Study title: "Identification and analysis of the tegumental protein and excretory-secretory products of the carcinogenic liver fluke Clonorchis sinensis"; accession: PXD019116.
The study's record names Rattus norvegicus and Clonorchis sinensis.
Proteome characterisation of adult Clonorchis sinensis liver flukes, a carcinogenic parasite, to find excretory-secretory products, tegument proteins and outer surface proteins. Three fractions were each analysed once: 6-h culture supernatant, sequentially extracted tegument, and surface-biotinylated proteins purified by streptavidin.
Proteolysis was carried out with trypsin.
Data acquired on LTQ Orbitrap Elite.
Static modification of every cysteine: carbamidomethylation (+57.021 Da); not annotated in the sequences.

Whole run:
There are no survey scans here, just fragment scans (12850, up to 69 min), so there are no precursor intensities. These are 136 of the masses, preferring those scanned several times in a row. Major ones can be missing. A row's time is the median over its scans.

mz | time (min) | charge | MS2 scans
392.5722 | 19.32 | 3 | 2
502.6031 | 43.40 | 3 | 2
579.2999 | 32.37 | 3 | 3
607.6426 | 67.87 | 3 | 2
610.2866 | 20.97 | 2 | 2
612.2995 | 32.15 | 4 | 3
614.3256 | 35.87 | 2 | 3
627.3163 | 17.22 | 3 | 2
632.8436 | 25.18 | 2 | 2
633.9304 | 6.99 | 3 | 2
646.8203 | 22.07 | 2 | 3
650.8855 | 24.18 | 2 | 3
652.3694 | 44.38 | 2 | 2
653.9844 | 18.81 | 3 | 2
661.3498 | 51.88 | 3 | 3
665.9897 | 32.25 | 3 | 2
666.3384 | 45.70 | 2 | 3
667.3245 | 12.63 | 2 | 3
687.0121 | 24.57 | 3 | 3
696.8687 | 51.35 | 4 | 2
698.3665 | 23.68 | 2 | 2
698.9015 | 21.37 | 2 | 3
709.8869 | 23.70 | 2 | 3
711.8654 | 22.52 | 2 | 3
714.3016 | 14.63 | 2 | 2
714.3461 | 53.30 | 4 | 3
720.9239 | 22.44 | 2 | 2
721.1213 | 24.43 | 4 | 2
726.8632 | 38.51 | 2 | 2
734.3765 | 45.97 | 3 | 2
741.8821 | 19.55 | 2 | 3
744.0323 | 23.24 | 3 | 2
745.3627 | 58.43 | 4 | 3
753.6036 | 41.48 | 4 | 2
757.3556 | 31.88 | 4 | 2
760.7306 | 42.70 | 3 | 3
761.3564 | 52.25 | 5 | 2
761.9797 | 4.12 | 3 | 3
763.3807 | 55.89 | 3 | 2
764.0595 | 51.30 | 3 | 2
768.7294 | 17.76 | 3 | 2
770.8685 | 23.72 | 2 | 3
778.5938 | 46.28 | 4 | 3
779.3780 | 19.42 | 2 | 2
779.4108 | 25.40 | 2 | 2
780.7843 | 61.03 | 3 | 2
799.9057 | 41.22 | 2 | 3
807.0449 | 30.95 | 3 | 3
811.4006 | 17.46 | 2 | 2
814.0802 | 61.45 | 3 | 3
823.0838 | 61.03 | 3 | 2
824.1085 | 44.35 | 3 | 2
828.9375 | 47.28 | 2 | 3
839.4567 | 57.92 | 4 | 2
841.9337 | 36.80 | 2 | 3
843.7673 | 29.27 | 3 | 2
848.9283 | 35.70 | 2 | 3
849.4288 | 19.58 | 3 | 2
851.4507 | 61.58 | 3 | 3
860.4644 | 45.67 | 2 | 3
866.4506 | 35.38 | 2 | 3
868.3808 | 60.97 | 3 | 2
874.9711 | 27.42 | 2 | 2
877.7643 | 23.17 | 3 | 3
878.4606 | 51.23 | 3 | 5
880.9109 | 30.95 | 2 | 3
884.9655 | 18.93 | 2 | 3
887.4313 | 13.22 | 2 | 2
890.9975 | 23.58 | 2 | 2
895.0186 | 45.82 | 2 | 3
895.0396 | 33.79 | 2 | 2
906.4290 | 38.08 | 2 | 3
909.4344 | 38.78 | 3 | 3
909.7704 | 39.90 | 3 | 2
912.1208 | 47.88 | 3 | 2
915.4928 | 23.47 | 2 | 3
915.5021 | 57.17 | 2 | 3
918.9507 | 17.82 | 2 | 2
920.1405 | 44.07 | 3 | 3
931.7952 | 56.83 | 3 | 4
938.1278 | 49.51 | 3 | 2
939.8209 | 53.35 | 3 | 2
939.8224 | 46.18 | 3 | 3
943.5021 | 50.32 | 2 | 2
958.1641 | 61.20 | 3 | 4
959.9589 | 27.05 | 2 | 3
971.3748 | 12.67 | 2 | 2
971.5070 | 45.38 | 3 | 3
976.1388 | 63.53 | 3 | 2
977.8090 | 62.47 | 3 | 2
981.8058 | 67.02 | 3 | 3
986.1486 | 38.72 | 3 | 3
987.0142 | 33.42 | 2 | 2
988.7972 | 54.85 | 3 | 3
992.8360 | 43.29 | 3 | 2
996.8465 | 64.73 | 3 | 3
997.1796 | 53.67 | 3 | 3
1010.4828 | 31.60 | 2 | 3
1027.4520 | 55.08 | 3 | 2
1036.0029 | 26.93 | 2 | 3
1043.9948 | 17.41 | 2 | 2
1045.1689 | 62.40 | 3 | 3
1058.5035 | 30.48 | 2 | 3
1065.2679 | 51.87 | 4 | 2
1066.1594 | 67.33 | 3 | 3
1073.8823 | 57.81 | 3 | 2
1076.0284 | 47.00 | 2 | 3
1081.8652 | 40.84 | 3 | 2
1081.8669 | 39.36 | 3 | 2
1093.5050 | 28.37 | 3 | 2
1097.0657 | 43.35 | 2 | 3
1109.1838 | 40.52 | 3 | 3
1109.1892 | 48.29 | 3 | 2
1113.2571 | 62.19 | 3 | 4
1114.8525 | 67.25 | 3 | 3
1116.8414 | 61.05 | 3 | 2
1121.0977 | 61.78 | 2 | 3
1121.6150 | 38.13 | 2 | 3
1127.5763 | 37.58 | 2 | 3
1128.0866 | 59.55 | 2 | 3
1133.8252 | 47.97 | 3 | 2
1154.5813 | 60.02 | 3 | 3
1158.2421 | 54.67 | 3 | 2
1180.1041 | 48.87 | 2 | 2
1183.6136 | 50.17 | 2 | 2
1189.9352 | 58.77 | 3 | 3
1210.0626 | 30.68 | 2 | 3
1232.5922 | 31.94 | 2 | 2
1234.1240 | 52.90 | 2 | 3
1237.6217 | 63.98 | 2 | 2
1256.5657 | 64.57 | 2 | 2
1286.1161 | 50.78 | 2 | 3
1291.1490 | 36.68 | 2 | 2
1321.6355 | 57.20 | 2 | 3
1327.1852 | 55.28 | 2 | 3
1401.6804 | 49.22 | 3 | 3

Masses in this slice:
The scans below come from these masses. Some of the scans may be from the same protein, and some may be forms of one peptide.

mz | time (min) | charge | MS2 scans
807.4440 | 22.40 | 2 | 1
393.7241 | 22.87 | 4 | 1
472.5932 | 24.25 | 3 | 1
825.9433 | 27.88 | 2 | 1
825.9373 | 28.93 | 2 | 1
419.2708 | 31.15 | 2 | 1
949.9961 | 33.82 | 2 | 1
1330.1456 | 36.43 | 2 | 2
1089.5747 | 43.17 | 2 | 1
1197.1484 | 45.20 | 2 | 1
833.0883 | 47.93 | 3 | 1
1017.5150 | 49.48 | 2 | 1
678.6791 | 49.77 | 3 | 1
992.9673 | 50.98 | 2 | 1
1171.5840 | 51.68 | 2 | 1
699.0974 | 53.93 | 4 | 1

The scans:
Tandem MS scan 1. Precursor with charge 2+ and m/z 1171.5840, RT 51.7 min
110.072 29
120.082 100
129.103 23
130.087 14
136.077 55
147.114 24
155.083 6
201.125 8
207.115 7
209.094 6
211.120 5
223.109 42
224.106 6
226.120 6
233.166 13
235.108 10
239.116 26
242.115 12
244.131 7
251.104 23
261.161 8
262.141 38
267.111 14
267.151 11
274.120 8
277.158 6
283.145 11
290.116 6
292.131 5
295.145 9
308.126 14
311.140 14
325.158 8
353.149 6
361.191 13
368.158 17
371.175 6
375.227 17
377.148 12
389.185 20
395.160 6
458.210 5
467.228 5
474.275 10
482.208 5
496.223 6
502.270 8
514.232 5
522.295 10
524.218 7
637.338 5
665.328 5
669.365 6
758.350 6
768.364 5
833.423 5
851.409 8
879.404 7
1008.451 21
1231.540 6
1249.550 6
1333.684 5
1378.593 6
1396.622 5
Proposed peptides:
1. SYGSFVTHEPGSFIYFFLDK via the M+1 peak - 99%
From: Dynein light chain (CSKR_114028, A0A8T1MYM3)
Assigned peaks:
| m/z | ion |
|---|---|
| 110.072 | imm H |
| 120.082 | imm F |
| 129.103 | y1-18 |
| 130.087 | y1-17 |
| 136.077 | imm Y |
| 147.114 | y1 |
| 155.083 | int. PG |
| 201.125 | int. VT |
| 207.115 | int. SF-28 |
| 211.120 | int. TH-28 |
| 223.109 | a2 |
| 224.106 | int. PGS-18 |
| 233.166 | int. FI-28 |
| 235.108 | int. SF |
| 239.116 | int. TH |
| 242.115 | int. PGS |
| 244.131 | y2-18 |
| 251.104 | b2 |
| 261.161 | int. FI |
| 262.141 | y2 |
| 267.111 | int. HE |
| 267.151 | int. FF-28 |
| 274.120 | int. GSF-18 |
| 277.158 | int. IY |
| 283.145 | int. YF-28 |
| 290.116 | b3-18 |
| 292.131 | int. GSF |
| 295.145 | int. FF |
| 308.126 | b3 |
| 311.140 | int. YF |
| 368.158 | int. THE |
| 375.227 | y3 |
| 377.148 | b4-18 |
| 389.185 | int. PGSF |
| 395.160 | b4 |
| 458.210 | int. YFF |
| 467.228 | int. VTHE |
| 502.270 | int. PGSFI |
| 522.295 | y4 |
| 524.218 | b5-18 |
| 669.365 | y5 |
| 851.409 | a8 |
| 879.404 | b8 |
| 1008.451 | b9 |
| 1231.540 | b12-18 |
| 1249.550 | b12 |
| 1333.684 | y11 |
| 1396.622 | b13 |

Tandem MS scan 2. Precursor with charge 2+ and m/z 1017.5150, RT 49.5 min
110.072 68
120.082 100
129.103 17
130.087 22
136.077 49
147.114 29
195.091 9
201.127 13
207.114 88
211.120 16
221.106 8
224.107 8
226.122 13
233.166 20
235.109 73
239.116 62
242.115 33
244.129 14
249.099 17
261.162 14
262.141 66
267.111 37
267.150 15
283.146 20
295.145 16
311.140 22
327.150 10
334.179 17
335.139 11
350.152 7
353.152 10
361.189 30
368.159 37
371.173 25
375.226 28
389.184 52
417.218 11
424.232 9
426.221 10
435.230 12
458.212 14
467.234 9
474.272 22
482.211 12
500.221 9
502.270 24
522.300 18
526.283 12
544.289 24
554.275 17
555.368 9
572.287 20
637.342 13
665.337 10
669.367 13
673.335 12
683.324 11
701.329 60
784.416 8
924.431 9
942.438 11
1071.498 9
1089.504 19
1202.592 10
Proposed peptides:
1. SFVTHEPGSFIYFFLDK - 99%
From: Dynein light chain (CSKR_114028, A0A8T1MYM3)
Assigned peaks:
| m/z | ion |
|---|---|
| 110.072 | imm H |
| 120.082 | imm F |
| 129.103 | y1-18 |
| 130.087 | y1-17 |
| 136.077 | imm Y |
| 147.114 | y1 |
| 207.114 | a2 |
| 211.120 | int. TH-28 |
| 221.106 | int. TH-18 |
| 224.107 | int. PGS-18 |
| 233.166 | int. FI-28 |
| 235.109 | b2 |
| 239.116 | int. TH |
| 242.115 | int. PGS |
| 244.129 | y2-18 |
| 249.099 | int. HE-18 |
| 261.162 | int. FI |
| 262.141 | y2 |
| 267.111 | int. HE |
| 267.150 | int. FF-28 |
| 283.146 | int. YF-28 |
| 295.145 | int. FF |
| 311.140 | int. YF |
| 334.179 | b3 |
| 368.159 | int. THE |
| 375.226 | y3 |
| 389.184 | int. PGSF |
| 417.218 | b4-18 |
| 435.230 | b4 |
| 458.212 | int. YFF |
| 502.270 | int. PGSFI |
| 522.300 | y4 |
| 544.289 | a5 |
| 554.275 | b5-18 |
| 572.287 | b5 |
| 665.337 | int. PGSFIY |
| 669.367 | y5 |
| 673.335 | a6 |
| 701.329 | b6 |
| 924.431 | b9-18 |
| 942.438 | b9 |
| 1071.498 | b10-18 |
| 1089.504 | b10 |
| 1202.592 | b11 |

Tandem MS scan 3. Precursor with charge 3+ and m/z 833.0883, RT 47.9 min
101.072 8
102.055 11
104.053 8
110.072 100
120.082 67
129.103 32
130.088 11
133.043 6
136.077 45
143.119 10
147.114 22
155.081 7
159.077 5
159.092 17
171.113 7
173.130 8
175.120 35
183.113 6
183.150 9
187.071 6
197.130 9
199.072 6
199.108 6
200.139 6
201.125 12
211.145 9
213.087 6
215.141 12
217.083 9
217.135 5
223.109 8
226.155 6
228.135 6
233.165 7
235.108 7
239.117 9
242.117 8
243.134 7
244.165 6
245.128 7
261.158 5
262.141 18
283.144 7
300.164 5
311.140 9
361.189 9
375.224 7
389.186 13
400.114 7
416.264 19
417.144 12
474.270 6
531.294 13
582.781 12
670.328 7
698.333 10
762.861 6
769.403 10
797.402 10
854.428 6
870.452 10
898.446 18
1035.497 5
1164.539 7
Against scan 2, this peptide measures about 463.23 Da heavier. The peaks in common include that scan's y1, y2 and y3. Moved by the same mass: scan 2's b2 to 698.333 (b6 here), b3 to 797.402 (b7 here), b4 to 898.446 (b8 here), b5 to 1035.497 (b9 here), b6 to 1164.539 (b10 here).
Proposed peptides:
1. RSYGSFVTHEPGSFIYFFLDK - 90%
From: Dynein light chain (CSKR_114028, A0A8T1MYM3)
Assigned peaks:
| m/z | ion |
|---|---|
| 102.055 | imm E |
| 110.072 | imm H |
| 120.082 | imm F |
| 129.103 | y1-18 |
| 130.088 | y1-17 |
| 136.077 | imm Y |
| 147.114 | y1 |
| 155.081 | int. PG |
| 173.130 | int. VT-28 |
| 183.113 | int. VT-18 |
| 201.125 | int. VT |
| 235.108 | int. SF |
| 239.117 | int. TH |
| 242.117 | int. PGS |
| 262.141 | y2 |
| 283.144 | int. YF-28 |
| 311.140 | int. YF |
| 375.224 | y3 |
| 389.186 | b3-18 |
| 582.781 | b10(2+) |
| 698.333 | b6 |
| 769.403 | a7 |
| 797.402 | b7 |
| 870.452 | a8 |
| 898.446 | b8 |
| 1035.497 | b9 |
| 1164.539 | b10 |

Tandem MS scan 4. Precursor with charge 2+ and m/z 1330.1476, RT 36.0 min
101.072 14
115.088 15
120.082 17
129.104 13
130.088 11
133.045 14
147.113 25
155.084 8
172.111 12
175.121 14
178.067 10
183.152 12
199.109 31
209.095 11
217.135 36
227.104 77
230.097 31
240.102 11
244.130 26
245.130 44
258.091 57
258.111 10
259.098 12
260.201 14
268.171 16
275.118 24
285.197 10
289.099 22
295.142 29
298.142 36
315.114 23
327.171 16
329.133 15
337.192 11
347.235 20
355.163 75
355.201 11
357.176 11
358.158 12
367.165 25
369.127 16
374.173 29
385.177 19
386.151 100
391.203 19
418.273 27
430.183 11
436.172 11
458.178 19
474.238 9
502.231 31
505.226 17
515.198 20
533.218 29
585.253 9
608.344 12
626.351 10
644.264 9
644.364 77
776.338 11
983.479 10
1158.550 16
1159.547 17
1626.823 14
Proposed peptides:
1. FPEQPCQFPLGSLGPCAEPEASLK - 90%
From: Sodium/potassium-transporting ATPase subunit beta (CLF_102898, H2KTF5)
Assigned peaks:
| m/z | ion |
|---|---|
| 101.072 | imm Q |
| 120.082 | imm F |
| 129.104 | y1-18 |
| 130.088 | y1-17 |
| 133.045 | imm C(cam) |
| 147.113 | y1 |
| 217.135 | a2 |
| 245.130 | b2 |
| 260.201 | y2 |
| 298.142 | int. AEP |
| 315.114 | int. GPC |
| 347.235 | y3 |
| 355.163 | int. PEQ |
| 355.201 | int. PLGS |
| 374.173 | b3 |
| 385.177 | int. PEAS |
| 386.151 | int. QPC |
| 418.273 | y4 |
| 474.238 | a4 |
| 502.231 | b4 |
| 515.198 | int. EQPC |
| 533.218 | int. PCQF |
| 626.351 | y6-18 |
| 644.364 | y6 |
| 1158.550 | y11 |
| 1159.547 | y11+i |

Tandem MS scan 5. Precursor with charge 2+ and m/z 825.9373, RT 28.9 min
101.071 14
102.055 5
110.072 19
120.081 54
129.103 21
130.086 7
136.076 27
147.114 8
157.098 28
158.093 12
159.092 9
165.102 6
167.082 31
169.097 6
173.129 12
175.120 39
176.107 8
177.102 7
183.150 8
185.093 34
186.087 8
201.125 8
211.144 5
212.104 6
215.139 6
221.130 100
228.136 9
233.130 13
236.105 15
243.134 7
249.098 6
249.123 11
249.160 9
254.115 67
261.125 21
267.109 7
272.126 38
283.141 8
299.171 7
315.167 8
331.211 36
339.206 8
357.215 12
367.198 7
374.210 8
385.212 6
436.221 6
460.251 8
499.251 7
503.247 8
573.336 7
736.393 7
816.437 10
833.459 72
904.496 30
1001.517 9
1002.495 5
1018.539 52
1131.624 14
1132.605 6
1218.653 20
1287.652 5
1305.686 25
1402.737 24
Proposed peptides:
1. TFPSSINAPYIEGVR - 99%
From: Sodium/potassium-transporting ATPase subunit beta (CLF_102898, H2KTF5)
Assigned peaks:
| m/z | ion |
|---|---|
| 102.055 | imm E |
| 120.081 | imm F |
| 129.103 | int. GV-28 |
| 136.076 | imm Y |
| 157.098 | int. GV |
| 158.093 | y1-17 |
| 167.082 | int. PS-18 |
| 169.097 | int. AP |
| 173.129 | int. SI-28 |
| 175.120 | y1 |
| 185.093 | int. PS |
| 186.087 | int. NA |
| 201.125 | int. SI |
| 215.139 | int. IE-28 |
| 221.130 | a2 |
| 228.136 | int. IN |
| 233.130 | int. PY-28 |
| 243.134 | int. IE |
| 249.123 | b2 |
| 254.115 | int. PSS-18 |
| 261.125 | int. PY |
| 272.126 | int. PSS |
| 283.141 | int. NAP |
| 299.171 | int. INA |
| 315.167 | int. SIN |
| 331.211 | y3 |
| 374.210 | int. PYI |
| 385.212 | int. PSSI |
| 460.251 | y4 |
| 499.251 | int. PSSIN |
| 573.336 | y5 |
| 736.393 | y6 |
| 816.437 | y7-17 |
| 833.459 | y7 |
| 904.496 | y8 |
| 1001.517 | y9-17 |
| 1018.539 | y9 |
| 1131.624 | y10 |
| 1218.653 | y11 |
| 1305.686 | y12 |
| 1402.737 | y13 |

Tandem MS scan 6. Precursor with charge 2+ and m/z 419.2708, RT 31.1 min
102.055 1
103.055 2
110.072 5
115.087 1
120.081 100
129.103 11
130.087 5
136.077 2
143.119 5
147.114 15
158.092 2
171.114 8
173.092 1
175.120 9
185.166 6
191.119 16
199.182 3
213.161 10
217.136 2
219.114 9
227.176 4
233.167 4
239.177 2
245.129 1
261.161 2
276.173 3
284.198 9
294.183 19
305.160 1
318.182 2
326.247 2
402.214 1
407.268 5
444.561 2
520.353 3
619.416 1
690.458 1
Proposed peptides:
1. FAVLLFK - 99%
From: Dynein light chain (CSKR_114028, A0A8T1MYM3)
Assigned peaks:
| m/z | ion |
|---|---|
| 120.081 | imm F |
| 129.103 | y1-18 |
| 130.087 | y1-17 |
| 143.119 | int. AV-28 |
| 147.114 | y1 |
| 171.114 | int. AV |
| 185.166 | int. VL-28 |
| 191.119 | a2 |
| 199.182 | int. LL-28 |
| 213.161 | int. VL |
| 219.114 | b2 |
| 227.176 | int. LL |
| 233.167 | int. LF-28 |
| 261.161 | int. LF |
| 276.173 | y2-18 |
| 284.198 | int. AVL |
| 294.183 | y2 |
| 318.182 | b3 |
| 326.247 | int. VLL |
| 407.268 | y3 |
| 520.353 | y4 |
| 619.416 | y5 |
| 690.458 | y6 |

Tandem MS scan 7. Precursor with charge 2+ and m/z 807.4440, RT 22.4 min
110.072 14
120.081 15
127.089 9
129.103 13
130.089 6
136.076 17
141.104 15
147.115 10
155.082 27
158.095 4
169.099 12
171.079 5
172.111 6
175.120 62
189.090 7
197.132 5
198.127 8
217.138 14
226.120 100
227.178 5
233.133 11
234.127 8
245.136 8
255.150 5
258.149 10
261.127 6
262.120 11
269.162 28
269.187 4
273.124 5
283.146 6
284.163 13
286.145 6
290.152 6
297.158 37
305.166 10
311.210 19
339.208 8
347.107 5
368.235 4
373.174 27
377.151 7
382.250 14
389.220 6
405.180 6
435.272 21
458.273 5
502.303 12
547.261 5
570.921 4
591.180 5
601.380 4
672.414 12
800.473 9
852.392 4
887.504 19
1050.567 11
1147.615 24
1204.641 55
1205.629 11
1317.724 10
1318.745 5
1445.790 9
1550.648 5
Proposed peptides: unidentified

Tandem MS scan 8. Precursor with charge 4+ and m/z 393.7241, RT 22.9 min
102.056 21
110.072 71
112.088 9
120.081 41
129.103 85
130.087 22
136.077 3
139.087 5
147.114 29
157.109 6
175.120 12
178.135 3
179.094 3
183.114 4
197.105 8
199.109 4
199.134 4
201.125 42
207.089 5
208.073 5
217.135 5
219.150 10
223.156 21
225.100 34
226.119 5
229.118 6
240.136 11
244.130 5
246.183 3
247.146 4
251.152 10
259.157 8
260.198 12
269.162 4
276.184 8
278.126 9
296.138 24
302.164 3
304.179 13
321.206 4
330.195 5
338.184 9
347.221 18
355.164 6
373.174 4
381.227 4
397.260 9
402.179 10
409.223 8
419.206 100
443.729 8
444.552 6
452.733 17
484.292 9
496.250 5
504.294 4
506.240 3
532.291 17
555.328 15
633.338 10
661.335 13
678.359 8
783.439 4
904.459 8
Proposed peptides:
1. RFDLEKDIASHIK - 99%
From: Dynein light chain (CSKR_114028, A0A8T1MYM3)
Assigned peaks:
| m/z | ion |
|---|---|
| 102.056 | imm E |
| 110.072 | imm H |
| 112.088 | imm R-17 |
| 120.081 | imm F |
| 129.103 | y1-18 |
| 130.087 | y1-17 |
| 147.114 | y1 |
| 197.105 | int. SH-28 |
| 199.134 | y3(2+) |
| 201.125 | int. DL-28 |
| 207.089 | int. SH-18 |
| 223.156 | int. HI-28 |
| 225.100 | int. SH |
| 229.118 | int. DL |
| 244.130 | int. KD |
| 251.152 | int. HI |
| 260.198 | y2 |
| 269.162 | y5-18(2+) |
| 276.184 | a2 |
| 278.126 | int. ASH-18 |
| 296.138 | int. ASH |
| 304.179 | b2 |
| 338.184 | int. SHI |
| 355.164 | int. EKD-18 |
| 373.174 | int. EKD |
| 397.260 | y3 |
| 402.179 | b3-17 |
| 409.223 | int. IASH |
| 419.206 | b3 |
| 443.729 | b7-18(2+) |
| 452.733 | b7(2+) |
| 484.292 | y4 |
| 504.294 | a4 |
| 532.291 | b4 |
| 555.328 | y5 |
| 633.338 | a5 |
| 661.335 | b5 |
| 783.439 | y7 |
| 904.459 | b7 |

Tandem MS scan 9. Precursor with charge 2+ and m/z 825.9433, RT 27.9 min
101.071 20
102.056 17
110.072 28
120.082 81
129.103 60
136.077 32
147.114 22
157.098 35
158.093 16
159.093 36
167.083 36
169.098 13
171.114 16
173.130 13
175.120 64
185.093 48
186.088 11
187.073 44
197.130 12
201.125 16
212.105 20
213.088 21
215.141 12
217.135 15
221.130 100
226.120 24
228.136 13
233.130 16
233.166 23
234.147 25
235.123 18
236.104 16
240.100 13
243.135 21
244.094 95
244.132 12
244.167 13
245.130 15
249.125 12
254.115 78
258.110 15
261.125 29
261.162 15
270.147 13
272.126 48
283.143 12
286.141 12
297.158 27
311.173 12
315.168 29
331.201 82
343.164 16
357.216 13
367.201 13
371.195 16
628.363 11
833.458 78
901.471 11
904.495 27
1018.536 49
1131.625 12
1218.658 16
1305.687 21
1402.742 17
Same precursor as scan 5. Shared peaks include that scan's y1, y7, y8, y9, y10, y11, y12 and y13.
Proposed peptides:
1. TFPSSINAPYIEGVR - 99%
From: Sodium/potassium-transporting ATPase subunit beta (CLF_102898, H2KTF5)
Assigned peaks:
| m/z | ion |
|---|---|
| 102.056 | imm E |
| 120.082 | imm F |
| 136.077 | imm Y |
| 158.093 | y1-17 |
| 175.120 | y1 |
| 221.130 | a2 |
| 249.125 | b2 |
| 254.115 | int. PSS-18 |
| 272.126 | int. PSS |
| 283.143 | int. NAP |
| 286.141 | int. EGV |
| 297.158 | int. SIN-18 |
| 315.168 | int. SIN |
| 833.458 | y7 |
| 904.495 | y8 |
| 1018.536 | y9 |
| 1131.625 | y10 |
| 1218.658 | y11 |
| 1305.687 | y12 |
| 1402.742 | y13 |

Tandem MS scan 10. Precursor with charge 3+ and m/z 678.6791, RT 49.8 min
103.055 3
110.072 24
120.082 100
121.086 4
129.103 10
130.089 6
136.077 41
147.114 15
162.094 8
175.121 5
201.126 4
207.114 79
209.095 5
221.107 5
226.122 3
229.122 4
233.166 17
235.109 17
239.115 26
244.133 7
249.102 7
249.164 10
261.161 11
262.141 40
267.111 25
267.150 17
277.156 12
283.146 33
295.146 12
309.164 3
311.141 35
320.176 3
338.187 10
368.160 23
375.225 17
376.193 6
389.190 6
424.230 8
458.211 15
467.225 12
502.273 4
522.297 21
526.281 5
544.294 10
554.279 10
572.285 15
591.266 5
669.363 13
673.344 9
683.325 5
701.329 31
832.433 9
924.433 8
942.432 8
Same neutral mass as scan 2, at another charge and at about the same time. The peaks in common include scan 2's b5, b6, b9, y1, y2, y3, y4 and y5.
Proposed peptides:
1. SFVTHEPGSFIYFFLDK - 99%
From: Dynein light chain (CSKR_114028, A0A8T1MYM3)
Assigned peaks:
| m/z | ion |
|---|---|
| 110.072 | imm H |
| 120.082 | imm F |
| 121.086 | imm F+i |
| 129.103 | y1-18 |
| 130.089 | y1-17 |
| 136.077 | imm Y |
| 147.114 | y1 |
| 201.126 | int. VT |
| 207.114 | a2 |
| 221.107 | int. TH-18 |
| 233.166 | int. FI-28 |
| 235.109 | b2 |
| 239.115 | int. TH |
| 244.133 | y2-18 |
| 261.161 | int. FI |
| 262.141 | y2 |
| 267.111 | int. HE |
| 267.150 | int. FF-28 |
| 277.156 | int. IY |
| 283.146 | int. YF-28 |
| 295.146 | int. FF |
| 311.141 | int. YF |
| 368.160 | int. THE |
| 375.225 | y3 |
| 458.211 | int. YFF |
| 467.225 | int. VTHE |
| 522.297 | y4 |
| 544.294 | a5 |
| 554.279 | b5-18 |
| 572.285 | b5 |
| 669.363 | y5 |
| 683.325 | b12(2+) |
| 701.329 | b6 |
| 832.433 | y6 |
| 924.433 | b9-18 |
| 942.432 | b9 |

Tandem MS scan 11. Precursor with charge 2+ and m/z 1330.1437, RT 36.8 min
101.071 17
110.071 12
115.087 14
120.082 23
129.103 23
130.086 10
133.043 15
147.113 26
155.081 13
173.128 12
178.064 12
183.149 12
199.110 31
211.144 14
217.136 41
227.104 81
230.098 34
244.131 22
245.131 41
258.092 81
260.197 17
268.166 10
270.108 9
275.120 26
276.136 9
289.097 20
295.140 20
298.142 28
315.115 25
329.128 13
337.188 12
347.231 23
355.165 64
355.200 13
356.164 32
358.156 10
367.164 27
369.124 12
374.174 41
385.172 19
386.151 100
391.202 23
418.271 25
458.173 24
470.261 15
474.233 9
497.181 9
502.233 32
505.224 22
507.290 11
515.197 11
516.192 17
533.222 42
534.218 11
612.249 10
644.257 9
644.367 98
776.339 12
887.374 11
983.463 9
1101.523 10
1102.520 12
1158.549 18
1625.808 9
The same precursor as scan 4. Shared peaks include scan 4's b3, b4, y1, y2, y3, y4, y6 and y11.
Proposed peptides:
1. FPEQPCQFPLGSLGPCAEPEASLK - 99%
From: Sodium/potassium-transporting ATPase subunit beta (CLF_102898, H2KTF5)
Assigned peaks:
| m/z | ion |
|---|---|
| 101.071 | imm Q |
| 120.082 | imm F |
| 129.103 | y1-18 |
| 130.086 | y1-17 |
| 133.043 | imm C(cam) |
| 147.113 | y1 |
| 217.136 | a2 |
| 245.131 | b2 |
| 260.197 | y2 |
| 268.166 | int. PLG |
| 298.142 | int. AEP |
| 315.115 | int. GPC |
| 329.128 | int. PCA |
| 347.231 | y3 |
| 355.165 | int. PEQ |
| 355.200 | int. PLGS |
| 356.164 | b3-18 |
| 374.174 | b3 |
| 385.172 | int. PEAS |
| 386.151 | int. QPC |
| 418.271 | y4 |
| 458.173 | int. PCAE |
| 502.233 | b4 |
| 515.197 | int. EQPC |
| 533.222 | int. PCQF |
| 612.249 | int. PEQPC |
| 644.367 | y6 |
| 887.374 | b7 |
| 1101.523 | y10 |
| 1102.520 | y10+i |
| 1158.549 | y11 |
| 1625.808 | y16 |

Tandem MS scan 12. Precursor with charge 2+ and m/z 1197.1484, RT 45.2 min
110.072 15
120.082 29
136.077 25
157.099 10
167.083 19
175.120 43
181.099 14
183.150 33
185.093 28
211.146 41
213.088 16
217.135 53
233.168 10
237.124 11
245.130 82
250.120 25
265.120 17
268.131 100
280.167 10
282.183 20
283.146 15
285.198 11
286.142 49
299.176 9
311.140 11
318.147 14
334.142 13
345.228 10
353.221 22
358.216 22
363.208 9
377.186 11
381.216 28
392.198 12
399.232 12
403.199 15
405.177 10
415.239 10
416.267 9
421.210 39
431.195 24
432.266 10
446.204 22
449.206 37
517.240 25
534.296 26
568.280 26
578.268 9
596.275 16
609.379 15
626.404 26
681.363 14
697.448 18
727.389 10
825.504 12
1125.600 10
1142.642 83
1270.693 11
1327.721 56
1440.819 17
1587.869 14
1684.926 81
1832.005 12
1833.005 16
Proposed peptides:
1. IPSTYFPFIGQPGYQAPLAAVR - 99%
From: Sodium/potassium-transporting ATPase subunit beta (CLF_102898, H2KTF5)
Assigned peaks:
| m/z | ion |
|---|---|
| 120.082 | imm F |
| 136.077 | imm Y |
| 175.120 | y1 |
| 183.150 | a2 |
| 211.146 | b2 |
| 268.131 | int. PST-18 |
| 280.167 | b3-18 |
| 282.183 | int. APL |
| 286.142 | int. PST |
| 299.176 | int. IGQ |
| 318.147 | int. PGY |
| 345.228 | y3 |
| 353.221 | int. APLA |
| 358.216 | int. PFI |
| 381.216 | b4-18 |
| 392.198 | int. FPF |
| 399.232 | b4 |
| 415.239 | int. PFIG |
| 416.267 | y4 |
| 446.204 | int. QPGY |
| 449.206 | int. PSTY |
| 596.275 | int. PSTYF |
| 609.379 | y6-17 |
| 626.404 | y6 |
| 697.448 | y7 |
| 825.504 | y8 |
| 1125.600 | y11-17 |
| 1142.642 | y11 |
| 1270.693 | y12 |
| 1327.721 | y13 |
| 1440.819 | y14 |
| 1587.869 | y15 |
| 1684.926 | y16 |
| 1832.005 | y17 |
| 1833.005 | y17+i |

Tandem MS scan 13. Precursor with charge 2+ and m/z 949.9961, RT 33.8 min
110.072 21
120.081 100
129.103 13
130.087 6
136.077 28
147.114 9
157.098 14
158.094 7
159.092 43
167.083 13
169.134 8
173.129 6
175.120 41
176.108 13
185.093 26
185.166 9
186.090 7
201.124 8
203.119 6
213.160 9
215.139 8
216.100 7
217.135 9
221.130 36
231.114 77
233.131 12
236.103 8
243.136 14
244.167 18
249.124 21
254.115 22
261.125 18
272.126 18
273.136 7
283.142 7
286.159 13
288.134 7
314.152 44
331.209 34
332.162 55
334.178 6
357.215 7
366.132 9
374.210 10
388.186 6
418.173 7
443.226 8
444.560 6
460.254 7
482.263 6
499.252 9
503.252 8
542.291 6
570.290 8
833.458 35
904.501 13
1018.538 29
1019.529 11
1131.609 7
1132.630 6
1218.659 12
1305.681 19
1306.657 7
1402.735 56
Against scan 9, the neutral mass is about 248.11 Da heavier. Shared peaks include scan 9's y1, y7, y8, y9, y10, y11, y12 and y13.
Proposed peptides:
1. FTTFPSSINAPYIEGVR - 99%
From: Sodium/potassium-transporting ATPase subunit beta (CLF_102898, H2KTF5)
Assigned peaks:
| m/z | ion |
|---|---|
| 120.081 | imm F |
| 129.103 | int. GV-28 |
| 136.077 | imm Y |
| 157.098 | int. GV |
| 158.094 | y1-17 |
| 167.083 | int. PS-18 |
| 173.129 | int. SI-28 |
| 175.120 | y1 |
| 185.093 | int. PS |
| 186.090 | int. NA |
| 201.124 | int. SI |
| 215.139 | int. IE-28 |
| 221.130 | a2 |
| 231.114 | b2-18 |
| 233.131 | int. PY-28 |
| 243.136 | int. IE |
| 249.124 | b2 |
| 254.115 | int. PSS-18 |
| 261.125 | int. PY |
| 272.126 | int. PSS |
| 283.142 | int. NAP |
| 331.209 | y3 |
| 332.162 | b3-18 |
| 374.210 | int. PYI |
| 443.226 | y4-17 |
| 460.254 | y4 |
| 499.252 | int. PSSIN |
| 503.252 | int. PYIE |
| 570.290 | int. PSSINA |
| 833.458 | y7 |
| 904.501 | y8 |
| 1018.538 | y9 |
| 1131.609 | y10 |
| 1218.659 | y11 |
| 1305.681 | y12 |
| 1402.735 | y13 |

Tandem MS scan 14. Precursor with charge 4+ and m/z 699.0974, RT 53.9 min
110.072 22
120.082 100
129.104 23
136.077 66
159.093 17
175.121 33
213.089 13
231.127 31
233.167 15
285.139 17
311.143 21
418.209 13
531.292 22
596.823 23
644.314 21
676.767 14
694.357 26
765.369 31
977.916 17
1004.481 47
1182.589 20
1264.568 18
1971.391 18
Proposed peptides: unassigned

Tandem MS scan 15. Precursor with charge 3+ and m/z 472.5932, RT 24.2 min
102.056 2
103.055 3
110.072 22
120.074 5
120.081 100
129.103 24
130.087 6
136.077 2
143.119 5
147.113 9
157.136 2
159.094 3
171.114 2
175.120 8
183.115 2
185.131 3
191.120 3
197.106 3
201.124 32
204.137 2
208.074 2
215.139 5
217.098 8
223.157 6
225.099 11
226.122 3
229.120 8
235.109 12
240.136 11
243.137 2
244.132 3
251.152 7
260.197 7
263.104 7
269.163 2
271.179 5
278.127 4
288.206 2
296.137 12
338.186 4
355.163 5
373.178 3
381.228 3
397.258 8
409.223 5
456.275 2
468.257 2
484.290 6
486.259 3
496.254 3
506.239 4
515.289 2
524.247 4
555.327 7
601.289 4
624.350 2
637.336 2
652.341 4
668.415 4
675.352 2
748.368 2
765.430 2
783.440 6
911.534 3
Compared with scan 8, the neutral mass is about 156.11 Da lighter. Shared peaks include scan 8's y1, y2, y3, y4, y5 and y7. Moved by the same mass: that scan's b3 to 263.104 (b2 here).
Proposed peptides:
1. FDLEKDIASHIK - 99%
From: Dynein light chain (CSKR_114028, A0A8T1MYM3)
Assigned peaks:
| m/z | ion |
|---|---|
| 102.056 | imm E |
| 110.072 | imm H |
| 120.081 | imm F |
| 129.103 | y1-18 |
| 130.087 | y1-17 |
| 147.113 | y1 |
| 157.136 | int. IA-28 |
| 185.131 | int. IA |
| 197.106 | int. SH-28 |
| 201.124 | int. DL-28 |
| 215.139 | int. LE-28 |
| 223.157 | int. HI-28 |
| 225.099 | int. SH |
| 229.120 | int. DL |
| 235.109 | a2 |
| 243.137 | int. LE |
| 244.132 | int. KD |
| 251.152 | int. HI |
| 260.197 | y2 |
| 263.104 | b2 |
| 269.163 | y5-18(2+) |
| 278.127 | int. ASH-18 |
| 296.137 | int. ASH |
| 338.186 | int. SHI |
| 397.258 | y3 |
| 409.223 | int. IASH |
| 456.275 | y8(2+) |
| 484.290 | y4 |
| 486.259 | int. DLEK |
| 555.327 | y5 |
| 668.415 | y6 |
| 765.430 | y7-18 |
| 783.440 | y7 |
| 911.534 | y8 |

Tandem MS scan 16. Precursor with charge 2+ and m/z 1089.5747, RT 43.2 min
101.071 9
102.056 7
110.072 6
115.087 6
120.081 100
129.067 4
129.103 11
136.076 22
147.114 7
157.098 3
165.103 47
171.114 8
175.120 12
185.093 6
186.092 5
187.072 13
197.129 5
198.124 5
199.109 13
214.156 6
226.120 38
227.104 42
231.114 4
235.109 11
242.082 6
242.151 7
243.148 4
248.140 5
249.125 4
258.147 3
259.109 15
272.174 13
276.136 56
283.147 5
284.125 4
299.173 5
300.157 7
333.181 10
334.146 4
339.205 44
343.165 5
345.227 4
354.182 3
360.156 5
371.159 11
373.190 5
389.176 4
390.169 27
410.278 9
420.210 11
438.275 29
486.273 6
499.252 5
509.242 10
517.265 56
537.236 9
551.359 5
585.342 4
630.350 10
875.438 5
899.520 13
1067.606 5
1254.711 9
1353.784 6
Proposed peptides:
1. FQLGEPEYFPQLVIPSGEK - 90%
From: Sodium/potassium-transporting ATPase subunit beta (CLF_102898, H2KTF5)
Assigned peaks:
| m/z | ion |
|---|---|
| 101.071 | imm Q |
| 102.056 | imm E |
| 120.081 | imm F |
| 129.103 | y1-18 |
| 136.076 | imm Y |
| 147.114 | y1 |
| 248.140 | a2 |
| 258.147 | y2-18 |
| 259.109 | b2-17 |
| 276.136 | b2 |
| 284.125 | int. GEP |
| 299.173 | int. QLG |
| 300.157 | int. LGE |
| 333.181 | y3 |
| 339.205 | int. PQL |
| 371.159 | int. PSGE |
| 373.190 | int. FPQ |
| 390.169 | int. PEY |
| 420.210 | y4 |
| 438.275 | int. PQLV |
| 486.273 | int. FPQL |
| 499.252 | y5-18 |
| 517.265 | y5 |
| 537.236 | int. PEYF |
| 551.359 | int. PQLVI |
| 630.350 | y6 |
| 1067.606 | y10 |

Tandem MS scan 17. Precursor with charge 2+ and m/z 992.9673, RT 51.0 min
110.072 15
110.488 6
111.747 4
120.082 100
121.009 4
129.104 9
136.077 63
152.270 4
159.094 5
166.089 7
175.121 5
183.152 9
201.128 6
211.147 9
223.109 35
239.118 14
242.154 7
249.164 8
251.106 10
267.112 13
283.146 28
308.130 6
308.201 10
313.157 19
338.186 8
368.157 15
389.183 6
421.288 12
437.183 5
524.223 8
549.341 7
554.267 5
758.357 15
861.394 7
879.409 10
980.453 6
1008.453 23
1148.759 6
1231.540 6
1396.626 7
Proposed peptides:
1. SYGSFVTHEPGSFIYFF - 90%
From: Dynein light chain (CSKR_114028, A0A8T1MYM3)
Assigned peaks:
| m/z | ion |
|---|---|
| 110.072 | imm H |
| 120.082 | imm F |
| 136.077 | imm Y |
| 166.089 | y1 |
| 201.128 | int. VT |
| 223.109 | a2 |
| 239.118 | int. TH |
| 251.106 | b2 |
| 267.112 | int. HE |
| 308.130 | b3 |
| 313.157 | y2 |
| 338.186 | int. VTH |
| 368.157 | int. THE |
| 389.183 | int. PGSF |
| 524.223 | b5-18 |
| 861.394 | b8-18 |
| 879.409 | b8 |
| 980.453 | a9 |
| 1008.453 | b9 |
| 1231.540 | b12-18 |
| 1396.626 | b13 |

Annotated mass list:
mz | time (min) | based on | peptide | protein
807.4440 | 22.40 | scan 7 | unassigned | -
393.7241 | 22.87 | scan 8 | RFDLEKDIASHIK | Dynein light chain (A0A8T1MYM3)
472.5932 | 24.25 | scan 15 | FDLEKDIASHIK | Dynein light chain (A0A8T1MYM3)
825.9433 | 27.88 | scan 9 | TFPSSINAPYIEGVR | Sodium/potassium-transporting ATPase subunit beta (H2KTF5)
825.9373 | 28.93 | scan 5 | TFPSSINAPYIEGVR | Sodium/potassium-transporting ATPase subunit beta (H2KTF5)
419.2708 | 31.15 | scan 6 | FAVLLFK | Dynein light chain (A0A8T1MYM3)
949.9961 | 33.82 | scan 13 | FTTFPSSINAPYIEGVR | Sodium/potassium-transporting ATPase subunit beta (H2KTF5)
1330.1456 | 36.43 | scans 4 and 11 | FPEQPCQFPLGSLGPCAEPEASLK | Sodium/potassium-transporting ATPase subunit beta (H2KTF5)
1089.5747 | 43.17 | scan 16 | FQLGEPEYFPQLVIPSGEK | Sodium/potassium-transporting ATPase subunit beta (H2KTF5)
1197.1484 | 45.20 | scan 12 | IPSTYFPFIGQPGYQAPLAAVR | Sodium/potassium-transporting ATPase subunit beta (H2KTF5)
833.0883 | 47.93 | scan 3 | RSYGSFVTHEPGSFIYFFLDK | Dynein light chain (A0A8T1MYM3)
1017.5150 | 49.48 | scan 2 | SFVTHEPGSFIYFFLDK | Dynein light chain (A0A8T1MYM3)
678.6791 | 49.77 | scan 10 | SFVTHEPGSFIYFFLDK | Dynein light chain (A0A8T1MYM3)
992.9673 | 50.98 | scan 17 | SYGSFVTHEPGSFIYFF | Dynein light chain (A0A8T1MYM3)
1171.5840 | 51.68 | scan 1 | SYGSFVTHEPGSFIYFFLDK via the M+1 peak | Dynein light chain (A0A8T1MYM3)
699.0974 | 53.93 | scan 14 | unassigned | -

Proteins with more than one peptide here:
- Scans 1, 2, 3, 6, 8, 10, 15 and 17: 7 peptides of Dynein light chain (CSKR_114028, A0A8T1MYM3). These scans cover residues 30-42 and 59-86 of its 88 residues.
- Scans 4, 5, 9, 11, 12, 13 and 16: 5 peptides of Sodium/potassium-transporting ATPase subunit beta (CLF_102898, H2KTF5). These scans cover residues 47-63, 87-110, 152-170 and 174-195 of its 234 residues.